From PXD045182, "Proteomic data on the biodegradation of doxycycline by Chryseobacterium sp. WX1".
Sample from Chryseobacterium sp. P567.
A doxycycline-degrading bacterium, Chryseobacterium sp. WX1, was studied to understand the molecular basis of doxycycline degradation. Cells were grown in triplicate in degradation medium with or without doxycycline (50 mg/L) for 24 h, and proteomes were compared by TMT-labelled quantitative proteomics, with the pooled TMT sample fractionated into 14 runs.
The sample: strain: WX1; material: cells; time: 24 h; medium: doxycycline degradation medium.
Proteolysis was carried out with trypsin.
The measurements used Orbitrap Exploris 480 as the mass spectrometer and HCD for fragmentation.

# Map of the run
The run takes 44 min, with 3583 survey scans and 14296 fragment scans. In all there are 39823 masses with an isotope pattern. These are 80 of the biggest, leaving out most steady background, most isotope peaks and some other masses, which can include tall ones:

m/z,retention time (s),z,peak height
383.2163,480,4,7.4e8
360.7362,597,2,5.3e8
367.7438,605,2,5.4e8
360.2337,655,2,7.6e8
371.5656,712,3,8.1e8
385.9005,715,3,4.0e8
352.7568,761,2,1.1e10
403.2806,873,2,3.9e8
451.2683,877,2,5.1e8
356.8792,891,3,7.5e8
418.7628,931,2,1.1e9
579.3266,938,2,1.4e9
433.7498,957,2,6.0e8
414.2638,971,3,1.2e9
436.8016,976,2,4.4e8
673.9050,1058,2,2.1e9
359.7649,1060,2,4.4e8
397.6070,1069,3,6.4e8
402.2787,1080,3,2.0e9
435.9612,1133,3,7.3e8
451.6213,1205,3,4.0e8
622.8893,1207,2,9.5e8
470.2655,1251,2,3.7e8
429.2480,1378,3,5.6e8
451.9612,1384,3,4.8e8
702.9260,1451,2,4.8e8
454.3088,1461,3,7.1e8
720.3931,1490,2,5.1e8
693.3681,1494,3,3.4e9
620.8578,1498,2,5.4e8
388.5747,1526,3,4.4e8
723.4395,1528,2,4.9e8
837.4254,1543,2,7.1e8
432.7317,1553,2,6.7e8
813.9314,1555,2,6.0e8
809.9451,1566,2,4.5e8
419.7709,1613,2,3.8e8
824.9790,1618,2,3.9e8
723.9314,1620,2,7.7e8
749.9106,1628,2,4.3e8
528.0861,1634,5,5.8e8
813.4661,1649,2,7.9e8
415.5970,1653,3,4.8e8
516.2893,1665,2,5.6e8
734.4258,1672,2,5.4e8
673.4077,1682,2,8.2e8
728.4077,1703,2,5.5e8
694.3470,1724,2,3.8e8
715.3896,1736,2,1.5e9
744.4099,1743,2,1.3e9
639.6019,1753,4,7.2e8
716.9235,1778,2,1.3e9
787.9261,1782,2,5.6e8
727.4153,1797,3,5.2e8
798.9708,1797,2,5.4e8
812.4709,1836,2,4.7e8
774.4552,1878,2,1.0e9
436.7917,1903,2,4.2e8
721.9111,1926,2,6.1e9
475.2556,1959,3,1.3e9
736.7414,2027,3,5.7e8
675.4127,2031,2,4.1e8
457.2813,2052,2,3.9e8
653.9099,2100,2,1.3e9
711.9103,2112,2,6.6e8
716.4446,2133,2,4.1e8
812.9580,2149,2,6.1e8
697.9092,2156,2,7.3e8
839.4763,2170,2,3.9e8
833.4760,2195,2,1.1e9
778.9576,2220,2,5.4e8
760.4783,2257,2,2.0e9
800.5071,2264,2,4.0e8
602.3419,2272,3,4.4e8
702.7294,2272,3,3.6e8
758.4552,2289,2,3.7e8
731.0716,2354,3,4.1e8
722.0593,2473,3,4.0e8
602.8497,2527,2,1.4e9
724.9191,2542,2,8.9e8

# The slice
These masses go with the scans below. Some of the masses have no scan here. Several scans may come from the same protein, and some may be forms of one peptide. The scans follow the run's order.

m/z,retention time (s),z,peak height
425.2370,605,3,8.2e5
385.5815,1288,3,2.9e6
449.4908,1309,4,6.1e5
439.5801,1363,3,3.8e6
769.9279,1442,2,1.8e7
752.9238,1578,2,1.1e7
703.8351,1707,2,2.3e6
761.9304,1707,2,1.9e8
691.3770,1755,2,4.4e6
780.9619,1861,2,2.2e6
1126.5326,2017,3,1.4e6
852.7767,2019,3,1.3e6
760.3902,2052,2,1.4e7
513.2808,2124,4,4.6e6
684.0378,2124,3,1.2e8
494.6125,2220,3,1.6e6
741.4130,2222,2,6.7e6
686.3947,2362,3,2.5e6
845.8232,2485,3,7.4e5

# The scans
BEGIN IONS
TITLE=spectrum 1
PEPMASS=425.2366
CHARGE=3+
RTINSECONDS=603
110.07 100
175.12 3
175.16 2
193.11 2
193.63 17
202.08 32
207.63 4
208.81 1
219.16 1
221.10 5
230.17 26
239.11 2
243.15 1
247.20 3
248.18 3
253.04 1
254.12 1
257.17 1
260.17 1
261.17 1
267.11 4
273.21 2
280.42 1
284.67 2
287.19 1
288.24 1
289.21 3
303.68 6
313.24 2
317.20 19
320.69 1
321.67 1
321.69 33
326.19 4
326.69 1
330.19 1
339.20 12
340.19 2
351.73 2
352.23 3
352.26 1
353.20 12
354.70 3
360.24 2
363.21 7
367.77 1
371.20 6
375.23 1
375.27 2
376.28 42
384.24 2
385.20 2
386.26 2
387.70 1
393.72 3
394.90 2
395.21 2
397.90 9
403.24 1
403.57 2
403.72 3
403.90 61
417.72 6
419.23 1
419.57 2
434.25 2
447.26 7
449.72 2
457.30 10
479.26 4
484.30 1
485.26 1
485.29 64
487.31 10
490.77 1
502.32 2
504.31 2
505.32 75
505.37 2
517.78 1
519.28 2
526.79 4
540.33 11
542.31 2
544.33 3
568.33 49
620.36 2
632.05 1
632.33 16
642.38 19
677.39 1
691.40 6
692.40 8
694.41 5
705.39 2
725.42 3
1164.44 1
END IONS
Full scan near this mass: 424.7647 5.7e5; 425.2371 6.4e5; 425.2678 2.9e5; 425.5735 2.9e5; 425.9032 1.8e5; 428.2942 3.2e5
Likeliest peptide: (tmt)-SPAM(ox)HEK(tmt), strong, 95%
Source protein: Iron-sulfur cluster carrier protein (EU348_04785, A0A411DJG5, Chryseobacterium indologenes)
Peak identities: 110.07 -> immonium H, 505.32 -> y2, 485.29 -> b3, 403.90 -> prec-CH4SO³⁺, 568.33 -> b4-CH4SO, 376.28 -> y1, 321.69 -> y3²⁺, 230.17 -> tag ion, 642.38 -> y3, 317.20 -> b1, 632.33 -> b4, 457.30 -> a3, 487.31 -> y2-H2O, 447.26 -> y6-CH4SO²⁺, 363.21 -> y4-CH4SO²⁺, 479.26 -> y6²⁺, 267.11 -> HE internal, 725.42 -> y4-CH4SO, 289.21 -> a1, 705.39 -> b5-CH4SO, 395.21 -> y4²⁺, 386.26 -> a2, 419.57 -> prec-H2O³⁺+i, 449.72 -> b6²⁺, 239.11 -> HE-CO internal, 385.20 -> b5²⁺, 419.23 -> prec-H2O³⁺

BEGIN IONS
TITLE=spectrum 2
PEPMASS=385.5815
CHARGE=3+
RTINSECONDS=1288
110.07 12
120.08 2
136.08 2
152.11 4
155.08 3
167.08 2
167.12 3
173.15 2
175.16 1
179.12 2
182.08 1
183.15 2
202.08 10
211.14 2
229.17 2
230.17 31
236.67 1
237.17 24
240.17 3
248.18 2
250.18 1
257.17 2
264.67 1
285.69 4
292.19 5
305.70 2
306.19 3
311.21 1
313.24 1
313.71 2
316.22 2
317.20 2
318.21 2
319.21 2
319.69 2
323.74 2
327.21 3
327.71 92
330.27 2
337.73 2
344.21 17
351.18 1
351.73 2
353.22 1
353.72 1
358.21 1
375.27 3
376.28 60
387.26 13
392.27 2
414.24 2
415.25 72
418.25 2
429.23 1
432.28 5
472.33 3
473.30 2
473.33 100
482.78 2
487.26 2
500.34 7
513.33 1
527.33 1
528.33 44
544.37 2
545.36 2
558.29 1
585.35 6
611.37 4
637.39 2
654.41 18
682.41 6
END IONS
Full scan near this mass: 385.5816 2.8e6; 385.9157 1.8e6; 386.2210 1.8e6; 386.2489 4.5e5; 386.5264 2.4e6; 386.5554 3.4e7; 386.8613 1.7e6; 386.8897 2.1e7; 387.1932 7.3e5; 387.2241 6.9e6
Likeliest peptide: (tmt)-NALT(-h2o)APK(tmt), strong, 90%
Source protein: TonB-dependent receptor (EU348_15540, A0A411DU58, Chryseobacterium indologenes)
Peak identities: 473.33 -> y2, 415.25 -> b2, 376.28 -> y1, 528.33 -> b3, 230.17 -> tag ion, 237.17 -> y2²⁺, 654.41 -> a5, 344.21 -> b1, 387.26 -> a2, 500.34 -> a3, 682.41 -> b5, 611.37 -> b4, 155.08 -> T(-h2o)A internal, 316.22 -> a1, 544.37 -> y3

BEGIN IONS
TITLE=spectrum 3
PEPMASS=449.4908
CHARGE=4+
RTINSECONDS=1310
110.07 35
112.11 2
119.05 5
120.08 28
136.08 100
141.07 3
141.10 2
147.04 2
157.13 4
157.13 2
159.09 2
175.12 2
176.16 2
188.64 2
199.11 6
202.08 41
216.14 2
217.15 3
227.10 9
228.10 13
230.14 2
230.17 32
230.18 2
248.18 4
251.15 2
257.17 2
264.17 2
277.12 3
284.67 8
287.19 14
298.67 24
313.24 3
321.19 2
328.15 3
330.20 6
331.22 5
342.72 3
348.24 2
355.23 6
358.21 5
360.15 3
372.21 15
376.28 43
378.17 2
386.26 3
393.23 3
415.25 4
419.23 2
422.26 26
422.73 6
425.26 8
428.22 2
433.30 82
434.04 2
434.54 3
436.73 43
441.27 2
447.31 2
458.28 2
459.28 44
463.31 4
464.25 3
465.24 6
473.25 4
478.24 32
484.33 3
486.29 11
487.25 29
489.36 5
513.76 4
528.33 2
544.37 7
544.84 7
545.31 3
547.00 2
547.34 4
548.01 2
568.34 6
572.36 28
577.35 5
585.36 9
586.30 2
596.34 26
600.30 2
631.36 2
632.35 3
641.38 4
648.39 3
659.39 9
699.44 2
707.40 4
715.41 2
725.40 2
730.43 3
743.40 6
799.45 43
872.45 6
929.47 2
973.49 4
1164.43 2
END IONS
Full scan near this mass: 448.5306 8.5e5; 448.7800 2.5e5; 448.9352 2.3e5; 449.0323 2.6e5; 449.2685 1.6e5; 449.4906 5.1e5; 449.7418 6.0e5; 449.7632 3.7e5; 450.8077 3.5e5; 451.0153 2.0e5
Likeliest peptide: (tmt)-TQHFETPEYGK(tmt), very strong, 99%
Source protein: Tyrosine-protein phosphatase (EU348_04855, A0A411DJH6, Chryseobacterium indologenes)
Peak identities: 136.08 -> immonium Y, 433.30 -> y2, 459.28 -> b2, 436.73 -> b5²⁺, 376.28 -> y1, 110.07 -> immonium H, 230.17 -> tag ion, 478.24 -> b6-H2O²⁺, 487.25 -> b6²⁺, 120.08 -> immonium F, 298.67 -> b3²⁺, 372.21 -> b4²⁺, 227.10 -> PE internal, 199.11 -> TP internal, 568.34 -> a3, 743.40 -> b4, 872.45 -> b5, 331.22 -> b1, 707.40 -> y4-H2O, 973.49 -> b6, 328.15 -> ETP internal, 217.15 -> y2²⁺, 277.12 -> FE internal, 360.15 -> FET-H2O internal, 378.17 -> FET internal, 715.41 -> a4, 600.30 -> b8²⁺, 725.40 -> y4, 441.27 -> b2-H2O, 188.64 -> y1²⁺

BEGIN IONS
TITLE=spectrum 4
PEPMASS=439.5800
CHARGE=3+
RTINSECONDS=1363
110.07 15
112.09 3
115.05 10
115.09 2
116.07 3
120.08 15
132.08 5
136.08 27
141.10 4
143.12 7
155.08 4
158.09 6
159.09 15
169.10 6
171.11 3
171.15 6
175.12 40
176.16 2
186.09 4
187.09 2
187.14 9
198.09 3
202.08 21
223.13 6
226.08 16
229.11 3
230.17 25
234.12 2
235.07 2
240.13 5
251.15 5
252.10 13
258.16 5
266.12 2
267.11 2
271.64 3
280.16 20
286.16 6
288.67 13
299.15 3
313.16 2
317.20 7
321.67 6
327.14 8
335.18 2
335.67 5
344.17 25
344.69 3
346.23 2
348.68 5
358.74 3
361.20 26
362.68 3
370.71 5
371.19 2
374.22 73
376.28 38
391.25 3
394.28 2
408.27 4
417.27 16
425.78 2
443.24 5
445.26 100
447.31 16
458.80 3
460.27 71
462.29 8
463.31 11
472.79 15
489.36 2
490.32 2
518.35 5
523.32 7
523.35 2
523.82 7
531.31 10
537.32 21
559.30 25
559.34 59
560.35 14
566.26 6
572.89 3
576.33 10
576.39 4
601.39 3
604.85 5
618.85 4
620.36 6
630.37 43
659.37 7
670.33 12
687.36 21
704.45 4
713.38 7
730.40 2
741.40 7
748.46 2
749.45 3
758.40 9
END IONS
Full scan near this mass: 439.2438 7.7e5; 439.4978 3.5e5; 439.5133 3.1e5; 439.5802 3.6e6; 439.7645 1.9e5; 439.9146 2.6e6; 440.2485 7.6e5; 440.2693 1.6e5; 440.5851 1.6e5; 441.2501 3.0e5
Likeliest peptide: (tmt)-SGANQAVVWR, very strong, 99%
Source protein: Iron-sulfur cluster carrier protein (EU348_04785, A0A411DJG5, Chryseobacterium indologenes)
Peak identities: 445.26 -> b3, 374.22 -> b2, 460.27 -> y3, 559.34 -> y4, 630.37 -> y5, 175.12 -> y1, 361.20 -> y2, 344.17 -> y2-NH3, 230.17 -> tag ion, 687.36 -> b5, 417.27 -> a3, 159.09 -> immonium W, 670.33 -> b5-NH3, 758.40 -> b6, 659.37 -> a5, 317.20 -> b1, 143.12 -> AV-CO internal, 741.40 -> y6-NH3, 158.09 -> y1-NH3, 286.16 -> VW internal, 443.24 -> y3-NH3, 258.16 -> VW-CO internal, 186.09 -> AN internal, 171.11 -> AV internal, 112.09 -> immonium R-NH3, 346.23 -> a2, 730.40 -> a6

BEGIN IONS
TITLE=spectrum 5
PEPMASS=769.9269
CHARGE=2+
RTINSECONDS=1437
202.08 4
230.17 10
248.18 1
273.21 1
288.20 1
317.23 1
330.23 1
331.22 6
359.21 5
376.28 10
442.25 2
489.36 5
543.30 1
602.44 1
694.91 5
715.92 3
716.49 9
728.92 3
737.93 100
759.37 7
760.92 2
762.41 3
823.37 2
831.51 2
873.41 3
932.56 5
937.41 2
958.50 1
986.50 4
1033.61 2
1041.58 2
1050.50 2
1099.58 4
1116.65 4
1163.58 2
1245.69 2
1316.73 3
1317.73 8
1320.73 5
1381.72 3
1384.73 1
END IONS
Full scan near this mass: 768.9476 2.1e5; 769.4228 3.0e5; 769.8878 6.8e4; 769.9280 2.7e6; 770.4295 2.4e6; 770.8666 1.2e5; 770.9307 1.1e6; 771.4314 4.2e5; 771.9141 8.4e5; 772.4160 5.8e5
Likeliest peptide: (tmt)-EM(ox)TTDNIIK(tmt), very strong, 99%
Source protein: LysR family transcriptional regulator (EU348_13060, A0A411DNW0, Chryseobacterium indologenes)
Peak identities: 737.93 -> prec-CH4SO²⁺, 230.17 -> tag ion, 376.28 -> y1, 716.49 -> y4, 759.37 -> b5-CH4SO, 331.22 -> a1, 359.21 -> b1, 489.36 -> y2, 932.56 -> y6, 986.50 -> b7-CH4SO, 1116.65 -> y8-CH4SO, 1099.58 -> b8-CH4SO, 873.41 -> b6-CH4SO, 1033.61 -> y7, 831.51 -> y5, 823.37 -> b5, 937.41 -> b6, 760.92 -> prec-H2O²⁺, 1050.50 -> b7, 442.25 -> b2-CH4SO, 1163.58 -> b8, 602.44 -> y3, 543.30 -> b3-CH4SO

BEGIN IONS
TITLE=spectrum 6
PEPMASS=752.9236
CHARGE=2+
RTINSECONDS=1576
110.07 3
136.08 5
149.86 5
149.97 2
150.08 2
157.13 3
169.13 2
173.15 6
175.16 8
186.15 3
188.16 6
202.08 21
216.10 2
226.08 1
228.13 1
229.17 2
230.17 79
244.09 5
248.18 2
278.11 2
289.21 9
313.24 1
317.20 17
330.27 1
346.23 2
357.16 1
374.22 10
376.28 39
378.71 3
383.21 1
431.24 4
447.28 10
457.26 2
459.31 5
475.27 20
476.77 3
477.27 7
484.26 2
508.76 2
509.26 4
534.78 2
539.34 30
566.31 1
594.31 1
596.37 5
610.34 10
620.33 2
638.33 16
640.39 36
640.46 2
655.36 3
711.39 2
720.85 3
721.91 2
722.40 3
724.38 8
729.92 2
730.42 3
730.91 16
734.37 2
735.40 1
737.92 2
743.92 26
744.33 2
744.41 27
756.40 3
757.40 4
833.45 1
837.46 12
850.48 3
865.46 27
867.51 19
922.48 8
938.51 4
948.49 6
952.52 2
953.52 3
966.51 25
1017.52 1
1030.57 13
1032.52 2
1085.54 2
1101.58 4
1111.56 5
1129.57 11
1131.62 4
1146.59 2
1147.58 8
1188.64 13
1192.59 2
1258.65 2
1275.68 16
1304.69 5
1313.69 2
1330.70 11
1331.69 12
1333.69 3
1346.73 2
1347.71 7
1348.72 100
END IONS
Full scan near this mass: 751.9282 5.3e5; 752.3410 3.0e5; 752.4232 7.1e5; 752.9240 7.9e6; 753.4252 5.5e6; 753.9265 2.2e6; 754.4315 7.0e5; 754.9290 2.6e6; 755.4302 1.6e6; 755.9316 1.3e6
Likeliest peptide: (tmt)-SGTYNLTYK(tmt), very strong, 99%
Source protein: TonB-dependent receptor (EU348_15540, A0A411DU58, Chryseobacterium indologenes)
Peak identities: 230.17 -> tag ion, 376.28 -> y1, 640.39 -> y3, 539.34 -> y2, 865.46 -> b6, 744.41 -> prec-NH3²⁺, 743.92 -> prec-H2O²⁺, 966.51 -> b7, 475.27 -> b3, 867.51 -> y5, 317.20 -> b1, 638.33 -> b4, 1030.57 -> y6, 1188.64 -> y8, 837.46 -> a6, 1129.57 -> b8, 610.34 -> a4, 447.28 -> a3, 374.22 -> b2, 289.21 -> a1, 948.49 -> b7-H2O, 1111.56 -> b8-H2O, 136.08 -> immonium Y, 1131.62 -> y7, 938.51 -> a7, 1101.58 -> a8, 850.48 -> y5-NH3, 278.11 -> YN internal, 346.23 -> a2, 457.26 -> b3-H2O, 620.33 -> b4-H2O, 734.37 -> b5-H2O, 228.13 -> NL internal, 566.31 -> y7²⁺

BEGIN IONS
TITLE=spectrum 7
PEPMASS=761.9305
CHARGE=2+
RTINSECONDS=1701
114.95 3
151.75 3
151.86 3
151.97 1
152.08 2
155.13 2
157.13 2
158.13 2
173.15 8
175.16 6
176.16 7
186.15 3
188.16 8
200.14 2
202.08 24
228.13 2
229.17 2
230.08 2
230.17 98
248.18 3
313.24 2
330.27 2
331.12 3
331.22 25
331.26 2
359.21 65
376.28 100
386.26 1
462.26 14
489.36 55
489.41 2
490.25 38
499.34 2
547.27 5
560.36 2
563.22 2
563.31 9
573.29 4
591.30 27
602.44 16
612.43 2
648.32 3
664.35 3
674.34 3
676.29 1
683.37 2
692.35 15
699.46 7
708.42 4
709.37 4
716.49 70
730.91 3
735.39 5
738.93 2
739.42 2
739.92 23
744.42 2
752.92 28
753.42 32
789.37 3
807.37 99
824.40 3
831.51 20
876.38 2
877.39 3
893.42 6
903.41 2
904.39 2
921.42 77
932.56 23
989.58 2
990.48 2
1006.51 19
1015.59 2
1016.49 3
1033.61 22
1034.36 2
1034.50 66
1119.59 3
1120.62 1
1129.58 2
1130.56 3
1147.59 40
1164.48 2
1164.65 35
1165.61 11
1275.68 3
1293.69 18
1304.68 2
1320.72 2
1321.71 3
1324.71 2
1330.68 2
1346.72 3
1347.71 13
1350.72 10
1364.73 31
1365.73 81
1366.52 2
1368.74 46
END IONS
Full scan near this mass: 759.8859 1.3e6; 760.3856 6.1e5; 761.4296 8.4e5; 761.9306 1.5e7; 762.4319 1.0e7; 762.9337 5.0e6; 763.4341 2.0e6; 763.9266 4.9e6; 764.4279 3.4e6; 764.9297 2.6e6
Compared with scan 5, the neutral mass is about 15.99 Da lighter. The peaks in common include scan 5's b1, y1, y2, y3, y4, y5, y6 and y7. Shifted by that mass: that scan's b5 to 807.37, b6 to 921.42, b7 to 1034.50, b8 to 1147.59.
Likeliest peptide: (tmt)-EMTTDNIIK(tmt), very strong, 99%
Source protein: LysR family transcriptional regulator (EU348_13060, A0A411DNW0, Chryseobacterium indologenes)
Peak identities: 376.28 -> y1, 807.37 -> b5, 230.17 -> tag ion, 921.42 -> b6, 716.49 -> y4, 1034.50 -> b7, 359.21 -> b1, 489.36 -> y2, 1147.59 -> b8, 490.25 -> b2, 1164.65 -> y8, 753.42 -> prec-NH3²⁺, 752.92 -> prec-H2O²⁺, 591.30 -> b3, 331.22 -> a1, 932.56 -> y6, 1033.61 -> y7, 831.51 -> y5, 1006.51 -> a7, 602.44 -> y3, 692.35 -> b4, 462.26 -> a2, 563.31 -> a3, 699.46 -> y4-NH3, 893.42 -> a6, 573.29 -> b3-H2O, 789.37 -> b5-H2O, 674.34 -> b4-H2O, 664.35 -> a4, 331.12 -> TDN internal, 1119.59 -> a8, 1130.56 -> b8-NH3, 1016.49 -> b7-H2O, 1129.58 -> b8-H2O, 200.14 -> NI-CO internal, 903.41 -> b6-H2O, 230.08 -> DN internal, 904.39 -> b6-NH3, 1015.59 -> y7-H2O, 228.13 -> NI internal

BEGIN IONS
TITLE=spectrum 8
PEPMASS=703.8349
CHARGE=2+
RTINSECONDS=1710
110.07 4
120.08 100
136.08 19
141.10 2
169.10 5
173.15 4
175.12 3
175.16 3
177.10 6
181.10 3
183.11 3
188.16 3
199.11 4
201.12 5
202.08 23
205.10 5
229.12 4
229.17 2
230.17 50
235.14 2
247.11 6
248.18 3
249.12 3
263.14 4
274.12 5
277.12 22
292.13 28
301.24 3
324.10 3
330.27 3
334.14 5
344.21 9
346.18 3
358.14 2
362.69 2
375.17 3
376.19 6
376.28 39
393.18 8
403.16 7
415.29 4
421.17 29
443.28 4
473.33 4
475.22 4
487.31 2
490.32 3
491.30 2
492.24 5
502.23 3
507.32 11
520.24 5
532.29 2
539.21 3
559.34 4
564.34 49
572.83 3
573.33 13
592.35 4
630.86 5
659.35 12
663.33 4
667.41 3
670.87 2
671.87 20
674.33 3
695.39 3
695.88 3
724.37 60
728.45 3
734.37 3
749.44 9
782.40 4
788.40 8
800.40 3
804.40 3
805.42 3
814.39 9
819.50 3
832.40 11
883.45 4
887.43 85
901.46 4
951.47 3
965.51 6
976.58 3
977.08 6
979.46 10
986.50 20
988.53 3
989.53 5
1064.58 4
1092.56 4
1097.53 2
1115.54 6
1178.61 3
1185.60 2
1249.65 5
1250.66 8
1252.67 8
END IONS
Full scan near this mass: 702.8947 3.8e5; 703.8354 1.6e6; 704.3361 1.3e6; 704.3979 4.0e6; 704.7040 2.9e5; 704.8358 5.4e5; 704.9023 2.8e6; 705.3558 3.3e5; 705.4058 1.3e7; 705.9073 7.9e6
Likeliest peptide: SGFEVYC(cam)GMK(tmt), very strong, 99%
Source protein: TonB-dependent receptor (EU348_15540, A0A411DU58, Chryseobacterium indologenes)
Peak identities: 120.08 -> immonium F, 887.43 -> y5, 724.37 -> y4, 230.17 -> tag ion, 564.34 -> y3, 376.28 -> y1, 421.17 -> b4, 292.13 -> b3, 277.12 -> FE internal, 986.50 -> y6, 136.08 -> immonium Y, 507.32 -> y2, 393.18 -> a4, 403.16 -> b4-H2O, 1115.54 -> y7, 376.19 -> FEV internal, 177.10 -> GF-CO internal, 334.14 -> GFE internal, 274.12 -> b3-H2O, 201.12 -> EV-CO internal, 520.24 -> b5, 205.10 -> GF internal, 492.24 -> a5, 229.12 -> EV internal, 263.14 -> VY internal, 249.12 -> FE-CO internal, 324.10 -> YC(cam) internal, 502.23 -> b5-H2O, 235.14 -> VY-CO internal, 1097.53 -> y7-H2O

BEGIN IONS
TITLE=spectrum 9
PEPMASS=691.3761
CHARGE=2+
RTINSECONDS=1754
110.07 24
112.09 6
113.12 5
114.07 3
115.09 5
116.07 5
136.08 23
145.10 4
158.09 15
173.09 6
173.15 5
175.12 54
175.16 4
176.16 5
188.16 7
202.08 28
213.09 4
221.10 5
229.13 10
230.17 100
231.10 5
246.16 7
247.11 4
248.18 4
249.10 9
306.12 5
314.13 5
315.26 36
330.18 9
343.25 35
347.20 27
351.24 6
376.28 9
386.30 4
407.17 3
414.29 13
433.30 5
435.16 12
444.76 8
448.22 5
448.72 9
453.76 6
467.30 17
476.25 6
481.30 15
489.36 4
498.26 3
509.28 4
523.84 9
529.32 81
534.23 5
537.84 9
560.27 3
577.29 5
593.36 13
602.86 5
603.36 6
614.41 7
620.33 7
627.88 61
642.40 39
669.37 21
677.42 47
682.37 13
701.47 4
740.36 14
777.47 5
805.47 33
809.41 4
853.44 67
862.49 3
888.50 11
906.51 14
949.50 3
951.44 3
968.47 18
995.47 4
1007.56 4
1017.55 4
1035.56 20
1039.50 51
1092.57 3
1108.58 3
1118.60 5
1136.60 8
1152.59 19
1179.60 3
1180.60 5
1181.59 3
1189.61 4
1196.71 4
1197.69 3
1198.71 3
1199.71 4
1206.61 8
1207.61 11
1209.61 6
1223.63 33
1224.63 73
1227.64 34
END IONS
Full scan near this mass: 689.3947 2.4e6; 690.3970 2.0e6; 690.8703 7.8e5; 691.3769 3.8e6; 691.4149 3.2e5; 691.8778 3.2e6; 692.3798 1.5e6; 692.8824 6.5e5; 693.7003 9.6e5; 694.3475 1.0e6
Likeliest peptide: (tmt)-IADIYTETAR, strong, 90%
Source protein: Iron-sulfur cluster carrier protein (EU348_04785, A0A411DJG5, Chryseobacterium indologenes)
Peak identities: 230.17 -> tag ion, 529.32 -> b3, 853.44 -> y7, 175.12 -> y1, 1039.50 -> y9, 642.40 -> b4, 315.26 -> a1, 343.25 -> b1, 805.47 -> b5, 347.20 -> y3, 136.08 -> immonium Y, 1035.56 -> b7, 968.47 -> y8, 158.09 -> y1-NH3, 740.36 -> y6, 906.51 -> b6, 414.29 -> b2, 682.37 -> prec-H2O²⁺, 888.50 -> b6-H2O, 229.13 -> y2-NH3, 330.18 -> y3-NH3, 1136.60 -> b8, 246.16 -> y2, 614.41 -> a4, 476.25 -> y4, 112.09 -> immonium R-NH3, 173.09 -> TA internal, 577.29 -> y5, 777.47 -> a5, 231.10 -> TE internal, 1118.60 -> b8-H2O, 1017.55 -> b7-H2O, 145.10 -> TA-CO internal, 1007.56 -> a7, 386.30 -> a2, 213.09 -> TE-H2O internal, 560.27 -> y5-NH3, 951.44 -> y8-NH3

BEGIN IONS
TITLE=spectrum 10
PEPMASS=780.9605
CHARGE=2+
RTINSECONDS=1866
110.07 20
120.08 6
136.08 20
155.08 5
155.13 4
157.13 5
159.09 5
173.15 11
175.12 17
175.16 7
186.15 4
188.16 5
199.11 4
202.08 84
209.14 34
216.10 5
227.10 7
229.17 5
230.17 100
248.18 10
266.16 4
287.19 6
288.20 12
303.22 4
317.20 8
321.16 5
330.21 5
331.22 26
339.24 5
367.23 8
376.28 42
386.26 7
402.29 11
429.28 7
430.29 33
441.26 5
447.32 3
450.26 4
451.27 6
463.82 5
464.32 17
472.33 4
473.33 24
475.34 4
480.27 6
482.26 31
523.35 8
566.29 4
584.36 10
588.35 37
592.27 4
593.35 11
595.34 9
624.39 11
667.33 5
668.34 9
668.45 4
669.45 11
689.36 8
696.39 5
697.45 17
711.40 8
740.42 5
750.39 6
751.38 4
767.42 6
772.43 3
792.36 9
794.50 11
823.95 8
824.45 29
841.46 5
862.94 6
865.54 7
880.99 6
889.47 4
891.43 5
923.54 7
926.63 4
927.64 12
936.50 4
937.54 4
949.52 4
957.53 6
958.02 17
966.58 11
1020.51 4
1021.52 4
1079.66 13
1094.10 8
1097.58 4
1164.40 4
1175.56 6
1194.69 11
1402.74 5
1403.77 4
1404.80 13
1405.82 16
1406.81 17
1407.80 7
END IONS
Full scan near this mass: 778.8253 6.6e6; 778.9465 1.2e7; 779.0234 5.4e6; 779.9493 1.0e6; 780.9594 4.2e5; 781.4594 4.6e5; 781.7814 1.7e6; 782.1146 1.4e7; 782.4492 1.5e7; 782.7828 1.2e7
Likeliest peptide: (tmt)-HDITAGLTFK(tmt), very strong, 99%
Source protein: TonB-dependent receptor (EU348_15540, A0A411DU58, Chryseobacterium indologenes)
Peak identities: 230.17 -> tag ion, 376.28 -> y1, 482.26 -> b2, 824.45 -> b6, 110.07 -> immonium H, 1079.66 -> y8, 1194.69 -> y9, 966.58 -> y7, 624.39 -> y3, 794.50 -> y5, 595.34 -> b3, 367.23 -> b1, 523.35 -> y2, 865.54 -> y6, 120.08 -> immonium F, 767.42 -> b5, 339.24 -> a1, 696.39 -> b4, 937.54 -> b7

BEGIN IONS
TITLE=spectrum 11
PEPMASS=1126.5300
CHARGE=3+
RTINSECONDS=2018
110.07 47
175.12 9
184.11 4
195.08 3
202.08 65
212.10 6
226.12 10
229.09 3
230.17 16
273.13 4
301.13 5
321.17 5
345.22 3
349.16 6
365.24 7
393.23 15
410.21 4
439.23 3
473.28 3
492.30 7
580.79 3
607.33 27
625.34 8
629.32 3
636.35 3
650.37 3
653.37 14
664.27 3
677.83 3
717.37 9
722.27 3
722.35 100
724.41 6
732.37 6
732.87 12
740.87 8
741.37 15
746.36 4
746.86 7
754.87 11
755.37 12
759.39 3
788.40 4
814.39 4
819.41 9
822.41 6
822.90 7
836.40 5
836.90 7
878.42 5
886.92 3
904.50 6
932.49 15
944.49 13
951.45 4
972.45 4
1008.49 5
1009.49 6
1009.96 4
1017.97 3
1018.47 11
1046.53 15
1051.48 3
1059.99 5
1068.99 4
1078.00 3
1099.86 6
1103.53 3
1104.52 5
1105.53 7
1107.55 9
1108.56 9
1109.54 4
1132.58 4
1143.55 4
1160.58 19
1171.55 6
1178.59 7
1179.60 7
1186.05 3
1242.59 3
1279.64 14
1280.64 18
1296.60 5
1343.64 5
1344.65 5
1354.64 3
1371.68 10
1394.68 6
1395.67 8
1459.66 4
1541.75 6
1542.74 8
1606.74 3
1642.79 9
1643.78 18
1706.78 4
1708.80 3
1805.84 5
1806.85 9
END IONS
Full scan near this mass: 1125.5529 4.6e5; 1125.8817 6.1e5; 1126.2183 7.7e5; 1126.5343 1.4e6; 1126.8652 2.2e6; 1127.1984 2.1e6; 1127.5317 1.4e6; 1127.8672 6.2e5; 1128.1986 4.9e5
Likeliest peptide: unidentified

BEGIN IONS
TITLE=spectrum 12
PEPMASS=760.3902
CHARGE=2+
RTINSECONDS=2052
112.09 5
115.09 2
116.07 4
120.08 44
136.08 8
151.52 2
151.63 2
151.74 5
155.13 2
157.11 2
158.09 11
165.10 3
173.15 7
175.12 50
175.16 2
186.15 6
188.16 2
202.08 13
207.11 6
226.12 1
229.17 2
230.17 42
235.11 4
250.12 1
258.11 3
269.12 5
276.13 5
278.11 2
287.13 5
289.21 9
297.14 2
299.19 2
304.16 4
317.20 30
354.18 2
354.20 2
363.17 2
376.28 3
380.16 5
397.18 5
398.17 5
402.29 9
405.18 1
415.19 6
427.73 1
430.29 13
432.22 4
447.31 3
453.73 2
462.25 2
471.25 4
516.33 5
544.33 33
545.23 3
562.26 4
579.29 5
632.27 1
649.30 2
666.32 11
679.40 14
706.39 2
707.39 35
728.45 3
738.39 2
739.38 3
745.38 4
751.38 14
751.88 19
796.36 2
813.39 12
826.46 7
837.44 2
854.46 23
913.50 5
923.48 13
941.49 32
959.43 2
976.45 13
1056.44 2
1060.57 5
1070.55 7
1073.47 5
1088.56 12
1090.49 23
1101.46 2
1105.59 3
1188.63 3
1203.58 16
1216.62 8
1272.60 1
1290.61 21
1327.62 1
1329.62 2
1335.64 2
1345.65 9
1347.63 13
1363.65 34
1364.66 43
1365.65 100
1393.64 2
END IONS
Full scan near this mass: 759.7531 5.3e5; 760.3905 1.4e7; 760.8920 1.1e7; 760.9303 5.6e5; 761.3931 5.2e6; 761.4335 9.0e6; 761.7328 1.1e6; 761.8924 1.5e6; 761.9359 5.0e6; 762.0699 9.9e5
Likeliest peptide: (tmt)-SLNYFSFQER, very strong, 99%
Source protein: TonB-dependent receptor (EU348_15540, A0A411DU58, Chryseobacterium indologenes)
Peak identities: 175.12 -> y1, 120.08 -> immonium F, 230.17 -> tag ion, 707.39 -> b4, 544.33 -> b3, 941.49 -> b6, 317.20 -> b1, 854.46 -> b5, 1090.49 -> y8, 751.88 -> prec-NH3²⁺, 1203.58 -> y9, 751.38 -> prec-H2O²⁺, 679.40 -> a4, 923.48 -> b6-H2O, 976.45 -> y7, 430.29 -> b2, 813.39 -> y6, 1088.56 -> b7, 158.09 -> y1-NH3, 666.32 -> y5, 289.21 -> a1, 402.29 -> a2, 1345.65 -> b9, 1216.62 -> b8, 136.08 -> immonium Y, 826.46 -> a5, 1070.55 -> b7-H2O, 415.19 -> y3-NH3, 207.11 -> FS-CO internal, 112.09 -> immonium R-NH3, 1073.47 -> y8-NH3, 579.29 -> y4, 1060.57 -> a7, 287.13 -> y2-NH3, 516.33 -> a3, 276.13 -> FQ internal, 913.50 -> a6, 562.26 -> y4-NH3, 235.11 -> FS internal, 304.16 -> y2, 432.22 -> y3, 545.23 -> YFSF internal, 258.11 -> QE internal, 1188.63 -> a8, 363.17 -> SFQ internal, 649.30 -> y5-NH3, 837.44 -> b5-NH3, 157.11 -> y1-H2O, 959.43 -> y7-NH3, 796.36 -> y6-NH3, 278.11 -> NY internal, 250.12 -> NY-CO internal, 405.18 -> FQE internal

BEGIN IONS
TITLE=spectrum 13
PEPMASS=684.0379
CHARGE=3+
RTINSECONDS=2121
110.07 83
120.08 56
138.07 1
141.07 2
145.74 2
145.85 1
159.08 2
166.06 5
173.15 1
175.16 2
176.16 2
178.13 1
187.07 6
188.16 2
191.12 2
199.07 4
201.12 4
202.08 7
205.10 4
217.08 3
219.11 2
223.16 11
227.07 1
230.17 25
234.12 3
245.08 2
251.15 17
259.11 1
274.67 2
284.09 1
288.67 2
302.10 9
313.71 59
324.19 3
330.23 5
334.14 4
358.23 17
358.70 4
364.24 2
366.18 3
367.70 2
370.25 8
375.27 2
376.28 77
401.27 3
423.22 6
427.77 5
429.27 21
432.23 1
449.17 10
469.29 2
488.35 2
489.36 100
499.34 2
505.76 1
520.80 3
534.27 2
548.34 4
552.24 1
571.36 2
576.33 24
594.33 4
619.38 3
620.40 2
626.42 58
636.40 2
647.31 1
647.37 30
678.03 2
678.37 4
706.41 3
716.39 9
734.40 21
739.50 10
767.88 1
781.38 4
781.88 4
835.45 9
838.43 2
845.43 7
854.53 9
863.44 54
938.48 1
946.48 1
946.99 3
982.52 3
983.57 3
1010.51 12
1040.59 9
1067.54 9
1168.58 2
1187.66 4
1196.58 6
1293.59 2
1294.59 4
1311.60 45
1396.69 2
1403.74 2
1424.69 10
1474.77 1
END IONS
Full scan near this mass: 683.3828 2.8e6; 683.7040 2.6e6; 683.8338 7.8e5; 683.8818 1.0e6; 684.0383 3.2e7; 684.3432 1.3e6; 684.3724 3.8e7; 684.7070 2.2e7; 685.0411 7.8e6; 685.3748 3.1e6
Likeliest peptide: (tmt)-QAFASEFGEDIHLK(tmt), very strong, 99%
Source protein: Iron-sulfur cluster carrier protein (EU348_04785, A0A411DJG5, Chryseobacterium indologenes)
Peak identities: 489.36 -> y2, 110.07 -> immonium H, 376.28 -> y1, 313.71 -> y3²⁺, 626.42 -> y3, 120.08 -> immonium F, 863.44 -> b6, 1311.60 -> b10, 647.37 -> b4, 230.17 -> tag ion, 576.33 -> b3, 734.40 -> b5, 429.27 -> b2, 251.15 -> IH internal, 358.23 -> b1, 1010.51 -> b7, 223.16 -> IH-CO internal, 739.50 -> y4, 449.17 -> FGED internal, 1424.69 -> b11, 835.45 -> a6, 716.39 -> b5-H2O, 1067.54 -> b8, 1040.59 -> y7, 302.10 -> GED internal, 854.53 -> y5, 370.25 -> y4²⁺, 845.43 -> b6-H2O, 187.07 -> GE internal, 1196.58 -> b9, 330.23 -> a1, 427.77 -> y5²⁺, 1187.66 -> y8, 678.37 -> prec-H2O³⁺+i, 199.07 -> SE-H2O internal, 205.10 -> FG internal, 594.33 -> y8²⁺, 334.14 -> EFG internal, 781.88 -> b12²⁺+i, 1294.59 -> b10-H2O+i, 781.38 -> b12²⁺, 548.34 -> a3, 217.08 -> SE internal, 520.80 -> y7²⁺, 982.52 -> a7, 366.18 -> DIH internal, 401.27 -> a2, 706.41 -> a5, 983.57 -> y6, 619.38 -> a4, 1293.59 -> b10-H2O, 159.08 -> AS internal, 678.03 -> prec-H2O³⁺, 1396.69 -> a11, 245.08 -> ED internal, 219.11 -> AF internal, 1403.74 -> y10, 141.07 -> AS-H2O internal, 1168.58 -> a9, 364.24 -> IHL internal, 838.43 -> y13-NH3²⁺, 191.12 -> AF-CO internal, 227.07 -> ED-H2O internal, 1474.77 -> y11, 284.09 -> GED-H2O internal

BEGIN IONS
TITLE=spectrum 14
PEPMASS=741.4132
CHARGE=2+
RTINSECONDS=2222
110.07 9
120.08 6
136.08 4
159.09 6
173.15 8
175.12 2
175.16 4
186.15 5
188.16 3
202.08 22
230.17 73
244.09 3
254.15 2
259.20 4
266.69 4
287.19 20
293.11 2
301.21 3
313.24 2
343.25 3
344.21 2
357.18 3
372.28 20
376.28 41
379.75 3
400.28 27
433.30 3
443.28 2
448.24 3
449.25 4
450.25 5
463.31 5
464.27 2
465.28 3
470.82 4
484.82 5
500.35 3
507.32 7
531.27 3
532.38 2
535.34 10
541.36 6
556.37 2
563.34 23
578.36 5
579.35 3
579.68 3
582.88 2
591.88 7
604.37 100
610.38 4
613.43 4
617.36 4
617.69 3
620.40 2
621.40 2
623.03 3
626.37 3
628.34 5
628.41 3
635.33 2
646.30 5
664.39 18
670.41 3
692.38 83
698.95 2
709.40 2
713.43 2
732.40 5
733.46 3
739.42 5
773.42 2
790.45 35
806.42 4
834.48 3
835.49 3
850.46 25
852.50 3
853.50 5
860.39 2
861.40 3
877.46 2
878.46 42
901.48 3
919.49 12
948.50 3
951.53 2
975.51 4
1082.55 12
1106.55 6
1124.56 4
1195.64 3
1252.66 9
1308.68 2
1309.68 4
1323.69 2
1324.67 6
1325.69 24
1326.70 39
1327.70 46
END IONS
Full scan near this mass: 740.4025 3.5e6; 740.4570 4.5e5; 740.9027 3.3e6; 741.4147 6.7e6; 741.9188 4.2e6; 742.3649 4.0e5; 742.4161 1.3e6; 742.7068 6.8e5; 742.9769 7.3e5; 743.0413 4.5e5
Likeliest peptide: (tmt)-GLYEWPMK(tmt), very strong, 99%
Source protein: TonB-dependent receptor (EU348_15540, A0A411DU58, Chryseobacterium indologenes)
Peak identities: 604.37 -> y3, 692.38 -> b4, 230.17 -> tag ion, 878.46 -> b5, 376.28 -> y1, 790.45 -> y4, 400.28 -> b2, 850.46 -> a5, 563.34 -> b3, 287.19 -> b1, 372.28 -> a2, 664.39 -> a4, 1082.55 -> y6, 919.49 -> y5, 535.34 -> a3, 507.32 -> y2, 1106.55 -> b7, 159.09 -> immonium W, 732.40 -> prec-H2O²⁺, 136.08 -> immonium Y, 975.51 -> b6, 259.20 -> a1, 901.48 -> y5-H2O, 1195.64 -> y7, 773.42 -> y4-NH3, 293.11 -> YE internal

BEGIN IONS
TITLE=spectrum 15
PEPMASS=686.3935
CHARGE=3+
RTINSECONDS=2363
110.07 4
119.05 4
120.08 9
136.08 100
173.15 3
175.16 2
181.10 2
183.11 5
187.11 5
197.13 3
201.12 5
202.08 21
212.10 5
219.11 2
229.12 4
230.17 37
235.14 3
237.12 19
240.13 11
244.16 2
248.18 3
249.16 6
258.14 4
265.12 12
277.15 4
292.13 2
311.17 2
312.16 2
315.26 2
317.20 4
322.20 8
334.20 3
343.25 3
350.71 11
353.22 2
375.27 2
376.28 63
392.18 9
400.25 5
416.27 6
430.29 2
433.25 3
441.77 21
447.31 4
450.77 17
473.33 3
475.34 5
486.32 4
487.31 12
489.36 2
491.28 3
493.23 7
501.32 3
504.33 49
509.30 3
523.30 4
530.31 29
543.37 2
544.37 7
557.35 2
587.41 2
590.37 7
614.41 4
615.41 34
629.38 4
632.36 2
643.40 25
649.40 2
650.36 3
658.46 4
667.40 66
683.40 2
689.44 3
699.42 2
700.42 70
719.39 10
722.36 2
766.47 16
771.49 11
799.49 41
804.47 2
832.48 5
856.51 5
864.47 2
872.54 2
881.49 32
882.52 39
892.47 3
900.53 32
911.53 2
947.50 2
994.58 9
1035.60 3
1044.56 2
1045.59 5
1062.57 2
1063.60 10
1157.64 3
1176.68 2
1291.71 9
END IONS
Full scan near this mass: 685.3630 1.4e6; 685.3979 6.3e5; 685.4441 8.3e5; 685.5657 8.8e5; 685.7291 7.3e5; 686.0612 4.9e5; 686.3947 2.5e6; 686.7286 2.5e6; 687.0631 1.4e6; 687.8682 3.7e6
Likeliest peptide: (tmt)-SVNLGVTYLDVYQK(tmt), very strong, 99%
Source protein: TonB-dependent receptor (EU348_15540, A0A411DU58, Chryseobacterium indologenes)
Peak identities: 136.08 -> immonium Y, 700.42 -> b5, 667.40 -> y3, 376.28 -> y1, 504.33 -> y2, 799.49 -> b6, 882.52 -> b7-H2O, 230.17 -> tag ion, 881.49 -> y5, 900.53 -> b7, 530.31 -> b3, 643.40 -> b4, 237.12 -> TY-CO internal, 766.47 -> y4, 265.12 -> TY internal, 487.31 -> y2-NH3, 240.13 -> GVT-H2O internal, 771.49 -> a6, 1063.60 -> b8, 392.18 -> YLD internal, 994.58 -> y6, 1291.71 -> b10, 493.23 -> TYLD internal, 416.27 -> b2, 249.16 -> YL-CO internal, 201.12 -> VT internal, 1045.59 -> b8-H2O, 183.11 -> VT-H2O internal, 229.12 -> LD internal, 317.20 -> b1, 486.32 -> y2-H2O, 258.14 -> GVT internal, 277.15 -> YL internal, 334.20 -> y3²⁺, 650.36 -> y3-NH3, 1035.60 -> a8, 1157.64 -> y7, 244.16 -> y2-NH3²⁺, 683.40 -> b5-NH3, 872.54 -> a7, 292.13 -> YQ internal, 864.47 -> y5-NH3, 1176.68 -> b9

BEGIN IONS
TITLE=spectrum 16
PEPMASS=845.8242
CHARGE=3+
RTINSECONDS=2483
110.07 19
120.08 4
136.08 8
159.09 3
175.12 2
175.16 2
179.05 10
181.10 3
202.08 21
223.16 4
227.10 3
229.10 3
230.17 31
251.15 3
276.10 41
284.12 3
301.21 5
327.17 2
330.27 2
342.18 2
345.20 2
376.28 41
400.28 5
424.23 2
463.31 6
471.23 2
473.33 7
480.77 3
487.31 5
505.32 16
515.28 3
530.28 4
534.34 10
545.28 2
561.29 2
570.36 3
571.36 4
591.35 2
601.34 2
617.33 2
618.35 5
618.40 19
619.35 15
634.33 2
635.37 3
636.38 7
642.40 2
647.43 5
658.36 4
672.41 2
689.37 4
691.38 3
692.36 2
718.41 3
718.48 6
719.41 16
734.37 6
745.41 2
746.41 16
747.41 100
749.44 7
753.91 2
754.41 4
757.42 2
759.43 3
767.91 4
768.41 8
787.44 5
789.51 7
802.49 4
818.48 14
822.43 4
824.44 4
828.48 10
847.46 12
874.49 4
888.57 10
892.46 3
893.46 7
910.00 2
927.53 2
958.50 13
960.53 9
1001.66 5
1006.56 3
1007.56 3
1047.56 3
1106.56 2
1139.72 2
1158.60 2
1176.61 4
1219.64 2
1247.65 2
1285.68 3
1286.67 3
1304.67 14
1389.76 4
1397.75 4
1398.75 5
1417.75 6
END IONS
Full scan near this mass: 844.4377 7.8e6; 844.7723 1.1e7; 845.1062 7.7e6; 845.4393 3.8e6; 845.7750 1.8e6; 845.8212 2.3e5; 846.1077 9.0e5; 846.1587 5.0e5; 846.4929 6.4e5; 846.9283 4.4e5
Likeliest peptide: (tmt)-DLLTN(deam)GNPTQLHIVAAIASK(tmt), very strong, 98%
Source protein: Uracil phosphoribosyltransferase (EU348_05710, A0A411DK23, Chryseobacterium indologenes)
Peak identities: 376.28 -> y1, 230.17 -> tag ion, 110.07 -> immonium H, 958.50 -> b7, 888.57 -> y7, 534.34 -> y3, 768.41 -> b12²⁺+i, 789.51 -> y6, 463.31 -> y2, 718.48 -> y5, 647.43 -> y4, 1001.66 -> y8, 1398.75 -> b11+i, 787.44 -> b5, 571.36 -> b3, 223.16 -> y2-H2O²⁺, 767.91 -> b12²⁺, 824.44 -> b13²⁺, 1397.75 -> b11, 327.17 -> PTQ internal, 345.20 -> b1, 672.41 -> b4

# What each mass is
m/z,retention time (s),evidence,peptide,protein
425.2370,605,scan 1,(tmt)-SPAM(ox)HEK(tmt),Iron-sulfur cluster carrier protein (A0A411DJG5)
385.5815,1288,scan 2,(tmt)-NALT(-h2o)APK(tmt),TonB-dependent receptor (A0A411DU58)
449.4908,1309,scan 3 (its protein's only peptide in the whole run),(tmt)-TQHFETPEYGK(tmt),Tyrosine-protein phosphatase (A0A411DJH6) (rests on one peptide)
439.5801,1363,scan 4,(tmt)-SGANQAVVWR,Iron-sulfur cluster carrier protein (A0A411DJG5)
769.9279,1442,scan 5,(tmt)-EM(ox)TTDNIIK(tmt),LysR family transcriptional regulator (A0A411DNW0)
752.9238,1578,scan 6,(tmt)-SGTYNLTYK(tmt),TonB-dependent receptor (A0A411DU58)
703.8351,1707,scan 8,SGFEVYC(cam)GMK(tmt),TonB-dependent receptor (A0A411DU58)
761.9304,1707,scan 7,(tmt)-EMTTDNIIK(tmt),LysR family transcriptional regulator (A0A411DNW0)
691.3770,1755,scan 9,(tmt)-IADIYTETAR,Iron-sulfur cluster carrier protein (A0A411DJG5)
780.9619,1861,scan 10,(tmt)-HDITAGLTFK(tmt),TonB-dependent receptor (A0A411DU58)
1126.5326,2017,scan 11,unlabelled,-
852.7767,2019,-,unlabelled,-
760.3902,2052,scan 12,(tmt)-SLNYFSFQER,TonB-dependent receptor (A0A411DU58)
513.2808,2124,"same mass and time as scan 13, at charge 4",(tmt)-QAFASEFGEDIHLK(tmt),Iron-sulfur cluster carrier protein (A0A411DJG5)
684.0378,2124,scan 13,(tmt)-QAFASEFGEDIHLK(tmt),Iron-sulfur cluster carrier protein (A0A411DJG5)
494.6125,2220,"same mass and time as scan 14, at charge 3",(tmt)-GLYEWPMK(tmt),TonB-dependent receptor (A0A411DU58)
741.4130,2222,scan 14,(tmt)-GLYEWPMK(tmt),TonB-dependent receptor (A0A411DU58)
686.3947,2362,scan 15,(tmt)-SVNLGVTYLDVYQK(tmt),TonB-dependent receptor (A0A411DU58)
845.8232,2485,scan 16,(tmt)-DLLTN(deam)GNPTQLHIVAAIASK(tmt),Uracil phosphoribosyltransferase (A0A411DK23)

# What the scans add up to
- Scans 1, 4, 9 and 13: 4 peptides of Iron-sulfur cluster carrier protein (EU348_04785, A0A411DJG5, Chryseobacterium indologenes). These scans cover residues 38-44, 53-66, 174-183 and 327-336 of its 368 residues.
- Scans 2, 6, 8, 10, 12, 14 and 15: 7 peptides of TonB-dependent receptor (EU348_15540, A0A411DU58, Chryseobacterium indologenes). These scans cover residues 166-172, 204-213, 288-295, 338-347, 531-544, 561-569 and 616-625 of its 682 residues.